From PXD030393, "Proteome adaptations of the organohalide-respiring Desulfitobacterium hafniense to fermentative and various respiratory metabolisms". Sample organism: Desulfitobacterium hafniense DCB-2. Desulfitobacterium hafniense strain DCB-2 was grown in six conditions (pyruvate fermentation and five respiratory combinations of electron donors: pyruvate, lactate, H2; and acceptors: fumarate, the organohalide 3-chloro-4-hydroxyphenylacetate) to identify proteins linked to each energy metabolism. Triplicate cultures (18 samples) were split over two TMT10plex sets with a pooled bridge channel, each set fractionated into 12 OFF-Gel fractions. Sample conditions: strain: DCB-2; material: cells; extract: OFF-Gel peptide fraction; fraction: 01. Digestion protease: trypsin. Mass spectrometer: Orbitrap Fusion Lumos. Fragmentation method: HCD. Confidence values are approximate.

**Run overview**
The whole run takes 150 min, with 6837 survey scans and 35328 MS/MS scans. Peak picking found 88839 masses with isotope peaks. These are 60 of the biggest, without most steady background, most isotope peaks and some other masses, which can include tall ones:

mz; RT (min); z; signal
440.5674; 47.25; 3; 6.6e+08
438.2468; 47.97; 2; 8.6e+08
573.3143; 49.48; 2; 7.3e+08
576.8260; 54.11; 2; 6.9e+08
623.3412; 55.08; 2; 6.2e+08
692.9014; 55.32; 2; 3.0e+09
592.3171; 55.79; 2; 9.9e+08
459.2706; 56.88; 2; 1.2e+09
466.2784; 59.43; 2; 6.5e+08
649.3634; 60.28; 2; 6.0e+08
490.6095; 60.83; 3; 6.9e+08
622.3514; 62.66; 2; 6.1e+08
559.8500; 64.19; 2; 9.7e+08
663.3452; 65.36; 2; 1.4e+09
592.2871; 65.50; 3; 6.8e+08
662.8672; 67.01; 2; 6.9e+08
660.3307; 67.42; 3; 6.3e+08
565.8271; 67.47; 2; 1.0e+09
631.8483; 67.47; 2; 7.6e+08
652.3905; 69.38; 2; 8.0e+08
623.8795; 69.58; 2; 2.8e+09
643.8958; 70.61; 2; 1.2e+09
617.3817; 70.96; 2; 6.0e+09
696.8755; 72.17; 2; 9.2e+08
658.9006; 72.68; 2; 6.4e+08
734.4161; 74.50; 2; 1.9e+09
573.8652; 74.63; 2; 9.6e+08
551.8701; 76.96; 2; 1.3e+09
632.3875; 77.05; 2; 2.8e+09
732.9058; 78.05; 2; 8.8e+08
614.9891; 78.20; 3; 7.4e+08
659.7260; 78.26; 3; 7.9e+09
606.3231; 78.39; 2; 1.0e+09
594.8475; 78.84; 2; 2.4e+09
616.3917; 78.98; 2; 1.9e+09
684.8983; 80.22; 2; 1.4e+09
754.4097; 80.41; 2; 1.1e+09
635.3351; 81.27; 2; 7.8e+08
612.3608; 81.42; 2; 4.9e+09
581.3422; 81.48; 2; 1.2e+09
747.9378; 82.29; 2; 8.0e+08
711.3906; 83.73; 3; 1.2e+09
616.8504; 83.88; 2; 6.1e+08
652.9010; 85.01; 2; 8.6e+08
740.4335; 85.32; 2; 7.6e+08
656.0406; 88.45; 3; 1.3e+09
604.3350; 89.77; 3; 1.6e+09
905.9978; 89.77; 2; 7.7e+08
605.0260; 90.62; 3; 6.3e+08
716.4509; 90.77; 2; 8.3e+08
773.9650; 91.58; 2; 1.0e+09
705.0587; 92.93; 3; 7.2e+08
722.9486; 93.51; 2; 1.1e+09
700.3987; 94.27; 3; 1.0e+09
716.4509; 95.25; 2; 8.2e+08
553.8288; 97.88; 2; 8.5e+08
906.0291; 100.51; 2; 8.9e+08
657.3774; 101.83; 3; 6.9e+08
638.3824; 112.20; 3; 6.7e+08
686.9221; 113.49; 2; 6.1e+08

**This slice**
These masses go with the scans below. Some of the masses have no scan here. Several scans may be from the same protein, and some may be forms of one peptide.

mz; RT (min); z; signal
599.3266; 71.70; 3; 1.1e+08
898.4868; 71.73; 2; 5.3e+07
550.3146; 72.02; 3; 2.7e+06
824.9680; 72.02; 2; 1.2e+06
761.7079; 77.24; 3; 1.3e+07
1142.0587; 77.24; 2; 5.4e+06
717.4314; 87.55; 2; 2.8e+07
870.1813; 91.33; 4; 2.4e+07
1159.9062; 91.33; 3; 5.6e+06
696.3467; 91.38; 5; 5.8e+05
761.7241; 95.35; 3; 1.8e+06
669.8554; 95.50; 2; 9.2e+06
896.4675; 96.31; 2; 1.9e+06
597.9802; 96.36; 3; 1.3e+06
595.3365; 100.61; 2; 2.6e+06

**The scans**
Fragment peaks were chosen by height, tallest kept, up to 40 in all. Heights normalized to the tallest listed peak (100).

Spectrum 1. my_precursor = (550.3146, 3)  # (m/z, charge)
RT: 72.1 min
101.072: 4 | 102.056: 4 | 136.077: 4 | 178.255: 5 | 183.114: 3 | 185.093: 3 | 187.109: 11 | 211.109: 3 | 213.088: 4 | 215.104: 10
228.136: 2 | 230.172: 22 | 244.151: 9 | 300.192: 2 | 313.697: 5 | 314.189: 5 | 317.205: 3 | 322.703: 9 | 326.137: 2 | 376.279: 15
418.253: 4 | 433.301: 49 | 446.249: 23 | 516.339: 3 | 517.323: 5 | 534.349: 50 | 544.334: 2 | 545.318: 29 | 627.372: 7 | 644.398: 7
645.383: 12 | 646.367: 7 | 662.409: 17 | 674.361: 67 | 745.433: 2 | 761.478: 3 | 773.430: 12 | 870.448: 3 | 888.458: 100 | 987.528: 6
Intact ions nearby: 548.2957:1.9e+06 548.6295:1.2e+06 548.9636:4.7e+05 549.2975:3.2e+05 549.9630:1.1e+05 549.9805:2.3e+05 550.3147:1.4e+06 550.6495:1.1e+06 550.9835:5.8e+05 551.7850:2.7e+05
Rank 1: (tmt)-SEVEVDVQTGK(tmt) (confident)
Ions assigned: immonium Q = 101.072, immonium E = 102.056, int(VD-CO) = 187.109, int(VD) = 215.104, int(VQ) = 228.136, whole tag = 230.172, b1 = 317.205, y4-H2O++ = 322.703, y1 = 376.279, a2 = 418.253, y2 = 433.301, b2 = 446.249, y3-H2O = 516.339, a3 = 517.323, y3 = 534.349, b3 = 545.318, y4-H2O = 644.398, y4-NH3 = 645.383, a4 = 646.367, y4 = 662.409, b4 = 674.361, a5 = 745.433, y5 = 761.478, b5 = 773.430, b6-H2O = 870.448, b6 = 888.458, b7 = 987.528

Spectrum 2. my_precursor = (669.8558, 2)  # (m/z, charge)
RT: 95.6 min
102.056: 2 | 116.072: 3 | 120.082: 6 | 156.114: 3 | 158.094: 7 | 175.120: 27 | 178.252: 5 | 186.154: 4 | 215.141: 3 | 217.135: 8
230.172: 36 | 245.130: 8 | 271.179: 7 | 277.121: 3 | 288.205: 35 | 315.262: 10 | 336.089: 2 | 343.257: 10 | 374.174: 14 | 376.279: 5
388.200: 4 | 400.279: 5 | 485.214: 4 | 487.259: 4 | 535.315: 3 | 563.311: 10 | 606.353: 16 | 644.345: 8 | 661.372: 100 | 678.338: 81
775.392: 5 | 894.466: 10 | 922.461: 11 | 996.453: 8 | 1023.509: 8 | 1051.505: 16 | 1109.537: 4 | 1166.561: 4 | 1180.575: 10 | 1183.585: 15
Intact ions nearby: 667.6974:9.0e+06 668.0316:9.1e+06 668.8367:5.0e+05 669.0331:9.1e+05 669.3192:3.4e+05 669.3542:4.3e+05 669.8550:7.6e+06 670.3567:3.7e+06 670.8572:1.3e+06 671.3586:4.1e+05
Rank 1: (tmt)-LGM(diox)DPFELR (fairly confident)
Ions assigned: immonium E = 102.056, immonium F = 120.082, y1-NH3 = 158.094, y1 = 175.120, int(PF-CO) = 217.135, whole tag = 230.172, int(PF) = 245.130, y2-NH3 = 271.179, int(FE) = 277.121, y2 = 288.205, a1 = 315.262, int(GM(diox)D) = 336.089, b1 = 343.257, int(PFE) = 374.174, b2 = 400.279, int(PFEL) = 487.259, a3 = 535.315, b3 = 563.311, y5-NH3 = 644.345, y5 = 661.372, b4 = 678.338, b5 = 775.392, a6 = 894.466, b6 = 922.461, y8 = 996.453, a7 = 1023.509, b7 = 1051.505

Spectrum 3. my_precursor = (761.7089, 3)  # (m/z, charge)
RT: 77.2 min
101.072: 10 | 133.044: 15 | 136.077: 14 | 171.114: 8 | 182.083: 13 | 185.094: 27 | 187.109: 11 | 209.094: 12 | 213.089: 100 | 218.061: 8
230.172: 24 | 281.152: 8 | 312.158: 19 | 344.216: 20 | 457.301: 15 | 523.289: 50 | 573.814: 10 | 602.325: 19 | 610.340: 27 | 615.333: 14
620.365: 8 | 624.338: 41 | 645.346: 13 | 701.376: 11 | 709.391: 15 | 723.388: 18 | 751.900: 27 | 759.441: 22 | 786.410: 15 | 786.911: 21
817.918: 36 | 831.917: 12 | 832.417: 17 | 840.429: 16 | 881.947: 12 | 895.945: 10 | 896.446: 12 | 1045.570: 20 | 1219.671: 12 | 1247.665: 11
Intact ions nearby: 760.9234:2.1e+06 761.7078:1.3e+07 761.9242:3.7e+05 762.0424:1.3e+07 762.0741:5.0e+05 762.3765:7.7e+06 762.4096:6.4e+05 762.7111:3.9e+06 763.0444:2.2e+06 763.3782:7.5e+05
Rank 1: (tmt)-NIYRPGDTTPTGC(cam)QPDVY (confident)
Ions assigned: immonium Q = 101.072, immonium C(cam) = 133.044, immonium Y = 136.077, y1 = 182.083, int(PD-CO) = 185.094, int(PD) = 213.089, int(GC(cam)) = 218.061, whole tag = 230.172, y2 = 281.152, int(PDV) = 312.158, b1 = 344.216, b2 = 457.301, b7++ = 523.289, b8++ = 573.814, b9-H2O++ = 615.333, b3 = 620.365, b9++ = 624.338, b11++ = 723.388, b12++ = 751.900, b4-NH3 = 759.441, b13++ = 831.917, b13++ iso1 = 832.417, b14++ = 895.945, b14++ iso1 = 896.446, b7 = 1045.570, a9 = 1219.671, b9 = 1247.665

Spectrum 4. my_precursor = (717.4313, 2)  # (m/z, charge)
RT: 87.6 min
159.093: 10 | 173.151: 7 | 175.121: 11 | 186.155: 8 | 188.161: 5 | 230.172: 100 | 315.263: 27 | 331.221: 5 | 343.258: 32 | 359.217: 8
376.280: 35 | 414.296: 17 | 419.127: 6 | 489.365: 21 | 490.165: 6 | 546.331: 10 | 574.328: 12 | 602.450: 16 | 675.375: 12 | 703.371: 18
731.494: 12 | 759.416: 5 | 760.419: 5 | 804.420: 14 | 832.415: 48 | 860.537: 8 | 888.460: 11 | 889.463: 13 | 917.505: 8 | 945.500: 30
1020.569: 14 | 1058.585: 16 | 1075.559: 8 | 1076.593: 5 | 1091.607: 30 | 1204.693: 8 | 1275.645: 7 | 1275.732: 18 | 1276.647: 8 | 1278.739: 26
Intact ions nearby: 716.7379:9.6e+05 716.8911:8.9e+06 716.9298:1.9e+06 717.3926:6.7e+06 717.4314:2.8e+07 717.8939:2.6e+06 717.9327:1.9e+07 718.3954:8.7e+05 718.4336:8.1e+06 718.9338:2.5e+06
Rank 1: (tmt)-IAC(cam)EELLK(tmt) (confident)
Ions assigned: whole tag = 230.172, a1 = 315.263, b1 = 343.258, y1 = 376.280, b2 = 414.296, int(C(cam)EE) = 419.127, y2 = 489.365, int(AC(cam)EE) = 490.165, a3 = 546.331, b3 = 574.328, y3 = 602.450, a4 = 675.375, b4 = 703.371, y4 = 731.494, a5 = 804.420, b5 = 832.415, y5 = 860.537, a6 = 917.505, b6 = 945.500, y6 = 1020.569, b7 = 1058.585, y7 = 1091.607

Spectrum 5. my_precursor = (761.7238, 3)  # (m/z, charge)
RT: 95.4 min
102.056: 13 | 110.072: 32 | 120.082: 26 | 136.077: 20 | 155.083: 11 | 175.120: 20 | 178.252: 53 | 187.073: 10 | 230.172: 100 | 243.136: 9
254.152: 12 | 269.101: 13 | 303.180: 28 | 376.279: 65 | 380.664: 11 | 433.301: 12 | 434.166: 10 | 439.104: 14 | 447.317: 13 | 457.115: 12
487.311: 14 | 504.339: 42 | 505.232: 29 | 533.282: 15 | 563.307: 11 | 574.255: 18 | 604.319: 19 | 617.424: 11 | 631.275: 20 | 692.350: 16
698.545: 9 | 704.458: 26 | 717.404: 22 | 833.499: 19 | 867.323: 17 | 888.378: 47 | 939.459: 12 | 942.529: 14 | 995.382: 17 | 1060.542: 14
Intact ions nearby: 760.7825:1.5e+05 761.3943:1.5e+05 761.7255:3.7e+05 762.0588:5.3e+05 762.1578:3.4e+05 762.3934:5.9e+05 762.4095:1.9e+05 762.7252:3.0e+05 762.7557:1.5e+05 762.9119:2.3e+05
Rank 1: none found

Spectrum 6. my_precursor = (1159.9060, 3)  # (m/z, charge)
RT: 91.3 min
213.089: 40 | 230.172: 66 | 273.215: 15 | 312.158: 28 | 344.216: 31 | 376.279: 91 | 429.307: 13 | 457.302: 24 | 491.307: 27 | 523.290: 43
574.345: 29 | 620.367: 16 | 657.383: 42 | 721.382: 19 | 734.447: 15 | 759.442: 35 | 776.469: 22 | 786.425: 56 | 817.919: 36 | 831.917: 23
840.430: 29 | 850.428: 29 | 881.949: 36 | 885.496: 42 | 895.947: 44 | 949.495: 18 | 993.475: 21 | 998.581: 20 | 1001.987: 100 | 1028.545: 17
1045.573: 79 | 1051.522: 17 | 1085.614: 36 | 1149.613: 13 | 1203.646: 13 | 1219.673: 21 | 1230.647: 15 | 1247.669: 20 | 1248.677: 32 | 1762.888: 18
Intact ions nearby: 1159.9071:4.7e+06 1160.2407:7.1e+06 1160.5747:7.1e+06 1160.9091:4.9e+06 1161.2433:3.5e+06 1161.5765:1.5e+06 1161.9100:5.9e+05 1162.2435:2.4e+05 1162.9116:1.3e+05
Against scan 3, this peptide measures about 1194.59 Da heavier. Shared peaks include scan 3's b1, b2, b3, b7, b7++, b9, b13++ and b14++.
Rank 1: (tmt)-NIYRPGDTTPTGC(cam)QPDVYSLVEM(ox)M(ox)DK(tmt) (fairly confident)
Ions assigned: int(PD) = 213.089, whole tag = 230.172, int(PDV) = 312.158, b1 = 344.216, y1 = 376.279, a2 = 429.307, b2 = 457.302, y2 = 491.307, b7++ = 523.290, y3-CH4SO = 574.345, b3 = 620.367, y4-CH4SO = 721.382, b4-NH3 = 759.442, b4 = 776.469, b13++ = 831.917, y5-CH4SO = 850.428, b14++ = 895.947, y6-CH4SO = 949.495, b16-NH3++ = 993.475, b16++ = 1001.987, b7-NH3 = 1028.545, b7 = 1045.573, b17++ = 1051.522, y8-CH4SO = 1149.613, a9 = 1219.673, b9-NH3 = 1230.647, b9 = 1247.669

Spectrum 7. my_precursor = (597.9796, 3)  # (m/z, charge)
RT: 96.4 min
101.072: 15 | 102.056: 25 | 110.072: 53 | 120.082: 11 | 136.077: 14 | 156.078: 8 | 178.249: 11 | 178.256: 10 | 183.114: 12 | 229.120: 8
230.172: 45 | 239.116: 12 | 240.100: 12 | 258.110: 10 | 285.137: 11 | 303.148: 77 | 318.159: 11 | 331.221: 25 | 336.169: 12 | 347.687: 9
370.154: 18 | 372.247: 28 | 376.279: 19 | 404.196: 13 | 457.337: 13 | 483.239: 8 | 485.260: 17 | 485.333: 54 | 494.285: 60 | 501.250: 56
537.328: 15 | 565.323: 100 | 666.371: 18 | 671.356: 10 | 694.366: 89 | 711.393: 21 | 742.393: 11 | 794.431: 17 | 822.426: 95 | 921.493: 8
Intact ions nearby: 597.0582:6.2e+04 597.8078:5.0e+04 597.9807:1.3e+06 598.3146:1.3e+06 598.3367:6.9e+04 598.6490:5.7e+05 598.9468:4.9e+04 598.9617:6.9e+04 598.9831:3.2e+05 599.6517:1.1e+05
Rank 1: (tmt)-TYAEQVEAGLPTHF (confident)
Ions assigned: immonium Q = 101.072, immonium E = 102.056, immonium H = 110.072, immonium F = 120.082, immonium Y = 136.077, int(VE) = 229.120, whole tag = 230.172, int(TH) = 239.116, int(EQ-H2O) = 240.100, int(EQ) = 258.110, y2-H2O = 285.137, y2 = 303.148, int(PTH-H2O) = 318.159, b1 = 331.221, int(PTH) = 336.169, y3 = 404.196, y4-H2O = 483.239, b2 = 494.285, y4 = 501.250, a3 = 537.328, b3 = 565.323, a4 = 666.371, y6 = 671.356, b4 = 694.366, y7 = 742.393, a5 = 794.431, b5 = 822.426, b6 = 921.493

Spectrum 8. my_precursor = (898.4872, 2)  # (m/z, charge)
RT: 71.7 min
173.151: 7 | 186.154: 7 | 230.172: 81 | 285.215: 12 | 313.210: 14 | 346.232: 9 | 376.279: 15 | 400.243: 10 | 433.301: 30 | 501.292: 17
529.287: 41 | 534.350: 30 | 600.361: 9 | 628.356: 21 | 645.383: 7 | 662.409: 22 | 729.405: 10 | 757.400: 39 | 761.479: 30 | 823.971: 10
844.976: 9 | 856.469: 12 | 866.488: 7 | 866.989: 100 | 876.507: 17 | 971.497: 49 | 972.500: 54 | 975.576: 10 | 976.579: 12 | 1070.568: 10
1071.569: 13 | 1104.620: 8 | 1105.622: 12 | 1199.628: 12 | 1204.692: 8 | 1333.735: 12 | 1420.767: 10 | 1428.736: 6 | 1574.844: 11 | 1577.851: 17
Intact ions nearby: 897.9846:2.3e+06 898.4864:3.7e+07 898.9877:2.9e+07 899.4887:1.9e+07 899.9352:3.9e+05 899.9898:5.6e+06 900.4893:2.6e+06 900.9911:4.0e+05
Relative to scan 1, the neutral mass is about 147.04 Da heavier. Shared peaks include that scan's y1, y2, y3, y4 and y5.
Rank 1: (tmt)-M(ox)SEVEVDVQTGK(tmt) (confident)
Ions assigned: whole tag = 230.172, y1 = 376.279, b2-CH4SO = 400.243, y2 = 433.301, b3-CH4SO = 529.287, y3 = 534.350, b4-CH4SO = 628.356, y4-NH3 = 645.383, y4 = 662.409, b5-CH4SO = 757.400, y5 = 761.479, b6-CH4SO = 856.469, prec-CH4SO++ = 866.488, y6 = 876.507, b7-CH4SO = 971.497, b7-CH4SO iso1 = 972.500, y7 = 975.576, b8-CH4SO = 1070.568, b8-CH4SO iso1 = 1071.569, y8 = 1104.620

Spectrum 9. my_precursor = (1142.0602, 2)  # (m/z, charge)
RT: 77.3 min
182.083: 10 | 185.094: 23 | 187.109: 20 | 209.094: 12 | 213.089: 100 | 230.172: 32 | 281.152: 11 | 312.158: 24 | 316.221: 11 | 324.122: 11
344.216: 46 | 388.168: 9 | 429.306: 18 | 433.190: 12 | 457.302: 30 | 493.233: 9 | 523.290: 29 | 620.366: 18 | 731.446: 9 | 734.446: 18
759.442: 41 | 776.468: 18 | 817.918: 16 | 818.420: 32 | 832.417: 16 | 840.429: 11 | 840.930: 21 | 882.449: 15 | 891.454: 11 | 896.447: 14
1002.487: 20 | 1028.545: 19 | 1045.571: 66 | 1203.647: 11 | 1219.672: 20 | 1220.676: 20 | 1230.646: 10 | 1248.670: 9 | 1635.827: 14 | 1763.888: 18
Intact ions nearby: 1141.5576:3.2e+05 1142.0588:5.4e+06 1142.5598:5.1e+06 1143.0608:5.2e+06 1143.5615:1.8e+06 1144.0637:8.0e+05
Same neutral mass as scan 3, in a different charge state and at about the same time. Shared peaks include that scan's b1, b2, b3, b7, y1 and y2.
Rank 1: (tmt)-NIYRPGDTTPTGC(cam)QPDVY (fairly confident)
Ions assigned: y1 = 182.083, whole tag = 230.172, y2 = 281.152, int(PDV) = 312.158, a1 = 316.221, b1 = 344.216, a2 = 429.306, b2 = 457.302, y4 = 493.233, b3 = 620.366, b4-NH3 = 759.442, b4 = 776.468, b7-NH3 = 1028.545, b7 = 1045.571, b9-NH3 = 1230.646

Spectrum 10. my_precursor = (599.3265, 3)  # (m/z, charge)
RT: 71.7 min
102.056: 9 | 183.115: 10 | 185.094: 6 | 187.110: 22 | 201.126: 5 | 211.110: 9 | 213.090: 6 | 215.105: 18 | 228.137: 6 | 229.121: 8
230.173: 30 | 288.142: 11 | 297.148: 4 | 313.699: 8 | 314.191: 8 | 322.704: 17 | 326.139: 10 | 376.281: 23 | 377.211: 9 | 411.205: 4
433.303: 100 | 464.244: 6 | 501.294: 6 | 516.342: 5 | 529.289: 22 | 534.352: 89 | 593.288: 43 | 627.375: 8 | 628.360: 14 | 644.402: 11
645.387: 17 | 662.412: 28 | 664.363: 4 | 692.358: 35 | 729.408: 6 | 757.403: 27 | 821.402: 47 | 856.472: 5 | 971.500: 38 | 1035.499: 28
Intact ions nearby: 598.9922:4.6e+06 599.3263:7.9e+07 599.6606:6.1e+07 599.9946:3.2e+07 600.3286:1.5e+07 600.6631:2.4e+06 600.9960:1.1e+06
Same neutral mass as scan 8, at another charge and at about the same time. The peaks in common include that scan's y1, y2, y3 and y4.
Rank 1: (tmt)-M(ox)SEVEVDVQTGK(tmt) (confident)
Ions assigned: immonium E = 102.056, int(VD-CO) = 187.110, int(EV-CO) = 201.126, int(EV-H2O) = 211.110, int(VD) = 215.105, int(VQ) = 228.137, int(EV) = 229.121, whole tag = 230.173, y4-H2O++ = 322.704, y1 = 376.281, b1 = 377.211, y2 = 433.303, b2 = 464.244, y3-H2O = 516.342, b3-CH4SO = 529.289, y3 = 534.352, b3 = 593.288, b4-CH4SO = 628.360, y4-H2O = 644.402, y4-NH3 = 645.387, y4 = 662.412, a4 = 664.363, b4 = 692.358, b5-CH4SO = 757.403, b5 = 821.402, b6-CH4SO = 856.472, b7-CH4SO = 971.500, b7 = 1035.499

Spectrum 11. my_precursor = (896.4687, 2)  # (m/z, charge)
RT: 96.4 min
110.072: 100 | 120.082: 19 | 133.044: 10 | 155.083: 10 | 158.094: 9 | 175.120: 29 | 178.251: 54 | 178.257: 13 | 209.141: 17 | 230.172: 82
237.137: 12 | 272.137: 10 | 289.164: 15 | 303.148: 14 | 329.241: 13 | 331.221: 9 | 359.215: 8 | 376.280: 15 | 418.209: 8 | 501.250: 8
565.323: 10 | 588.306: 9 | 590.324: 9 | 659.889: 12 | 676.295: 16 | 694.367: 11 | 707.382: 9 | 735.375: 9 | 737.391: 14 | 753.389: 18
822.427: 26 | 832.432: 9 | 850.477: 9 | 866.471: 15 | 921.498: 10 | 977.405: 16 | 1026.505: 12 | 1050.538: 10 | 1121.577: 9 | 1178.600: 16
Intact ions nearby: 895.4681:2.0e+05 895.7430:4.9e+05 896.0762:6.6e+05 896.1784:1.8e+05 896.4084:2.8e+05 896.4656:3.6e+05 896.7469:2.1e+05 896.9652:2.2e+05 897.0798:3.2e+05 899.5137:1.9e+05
Same neutral mass as scan 7, in a different charge state and at about the same time. The peaks in common include scan 7's b1, b3, b4, b5, b6, y2 and y4.
Rank 1: (tmt)-TYAEQVEAGLPTHF (confident)
Ions assigned: immonium H = 110.072, immonium F = 120.082, whole tag = 230.172, y2 = 303.148, b1 = 331.221, y4 = 501.250, b3 = 565.323, b4 = 694.367, b5 = 822.427, b6 = 921.498, b7 = 1050.538, b8 = 1121.577, b9 = 1178.600

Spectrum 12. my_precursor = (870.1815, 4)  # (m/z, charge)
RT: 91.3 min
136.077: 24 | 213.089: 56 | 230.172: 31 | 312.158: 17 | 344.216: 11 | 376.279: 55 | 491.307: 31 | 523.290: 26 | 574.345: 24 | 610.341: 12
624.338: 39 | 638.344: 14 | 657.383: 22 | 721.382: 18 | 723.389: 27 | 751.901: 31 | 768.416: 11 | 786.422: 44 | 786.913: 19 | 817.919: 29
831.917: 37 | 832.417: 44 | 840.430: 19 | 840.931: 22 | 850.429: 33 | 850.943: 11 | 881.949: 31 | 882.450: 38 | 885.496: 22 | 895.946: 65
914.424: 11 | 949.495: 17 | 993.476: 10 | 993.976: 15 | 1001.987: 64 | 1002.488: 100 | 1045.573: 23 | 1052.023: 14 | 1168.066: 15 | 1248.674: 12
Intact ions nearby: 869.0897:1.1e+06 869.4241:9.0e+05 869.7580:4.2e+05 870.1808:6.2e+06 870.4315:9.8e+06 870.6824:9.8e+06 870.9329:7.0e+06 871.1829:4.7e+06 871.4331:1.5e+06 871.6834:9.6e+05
The same neutral mass as scan 6, in a different charge state and at about the same time. Recurring here: scan 6's b1, b7, b7++, b13++, b14++, b16++, y1 and y2.
Rank 1: (tmt)-NIYRPGDTTPTGC(cam)QPDVYSLVEM(ox)M(ox)DK(tmt) (fairly confident)
Ions assigned: immonium Y = 136.077, int(PD) = 213.089, whole tag = 230.172, int(PDV) = 312.158, b1 = 344.216, y1 = 376.279, y2 = 491.307, b7++ = 523.290, y3-CH4SO = 574.345, b9++ = 624.338, y3 = 638.344, y4-CH4SO = 721.382, b11++ = 723.389, b12++ = 751.901, b13++ = 831.917, b13++ iso1 = 832.417, y5-CH4SO = 850.429, b14++ = 895.946, y5 = 914.424, y6-CH4SO = 949.495, b16-NH3++ = 993.476, b16-NH3++ iso1 = 993.976, b16++ = 1001.987, b16++ iso1 = 1002.488, b7 = 1045.573, b19-NH3++ = 1168.066

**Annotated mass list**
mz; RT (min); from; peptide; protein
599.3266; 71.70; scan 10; (tmt)-M(ox)SEVEVDVQTGK(tmt); Aldehyde oxidase and xanthine dehydrogenase molybdopterin binding (B8G1B6)
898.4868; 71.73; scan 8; (tmt)-M(ox)SEVEVDVQTGK(tmt); Aldehyde oxidase and xanthine dehydrogenase molybdopterin binding (B8G1B6)
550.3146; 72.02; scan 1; (tmt)-SEVEVDVQTGK(tmt); Aldehyde oxidase and xanthine dehydrogenase molybdopterin binding (B8G1B6)
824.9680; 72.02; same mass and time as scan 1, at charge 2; (tmt)-SEVEVDVQTGK(tmt); Aldehyde oxidase and xanthine dehydrogenase molybdopterin binding (B8G1B6)
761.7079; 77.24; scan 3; (tmt)-NIYRPGDTTPTGC(cam)QPDVY; Aldehyde oxidase and xanthine dehydrogenase molybdopterin binding (B8G1B6)
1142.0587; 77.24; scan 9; (tmt)-NIYRPGDTTPTGC(cam)QPDVY; Aldehyde oxidase and xanthine dehydrogenase molybdopterin binding (B8G1B6)
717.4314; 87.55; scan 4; (tmt)-IAC(cam)EELLK(tmt); Aldehyde oxidase and xanthine dehydrogenase molybdopterin binding (B8G1B6)
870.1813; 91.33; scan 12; (tmt)-NIYRPGDTTPTGC(cam)QPDVYSLVEM(ox)M(ox)DK(tmt); Aldehyde oxidase and xanthine dehydrogenase molybdopterin binding (B8G1B6)
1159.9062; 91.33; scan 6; (tmt)-NIYRPGDTTPTGC(cam)QPDVYSLVEM(ox)M(ox)DK(tmt); Aldehyde oxidase and xanthine dehydrogenase molybdopterin binding (B8G1B6)
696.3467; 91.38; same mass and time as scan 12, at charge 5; (tmt)-NIYRPGDTTPTGC(cam)QPDVYSLVEM(ox)M(ox)DK(tmt); Aldehyde oxidase and xanthine dehydrogenase molybdopterin binding (B8G1B6)
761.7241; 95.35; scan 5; unknown; -
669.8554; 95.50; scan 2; (tmt)-LGM(diox)DPFELR; Aldehyde oxidase and xanthine dehydrogenase molybdopterin binding (B8G1B6)
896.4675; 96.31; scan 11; (tmt)-TYAEQVEAGLPTHF; Aldehyde oxidase and xanthine dehydrogenase molybdopterin binding (B8G1B6)
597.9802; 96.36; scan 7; (tmt)-TYAEQVEAGLPTHF; Aldehyde oxidase and xanthine dehydrogenase molybdopterin binding (B8G1B6)
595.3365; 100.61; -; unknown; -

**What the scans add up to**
- Scans 1, 2, 3, 4, 6, 7, 8, 9, 10, 11 and 12: 7 peptides of Aldehyde oxidase and xanthine dehydrogenase molybdopterin binding (Dhaf_3146, B8G1B6). These scans cover residues 556-564, 567-592, 710-717, 728-741 and 773-784 of its 910 residues.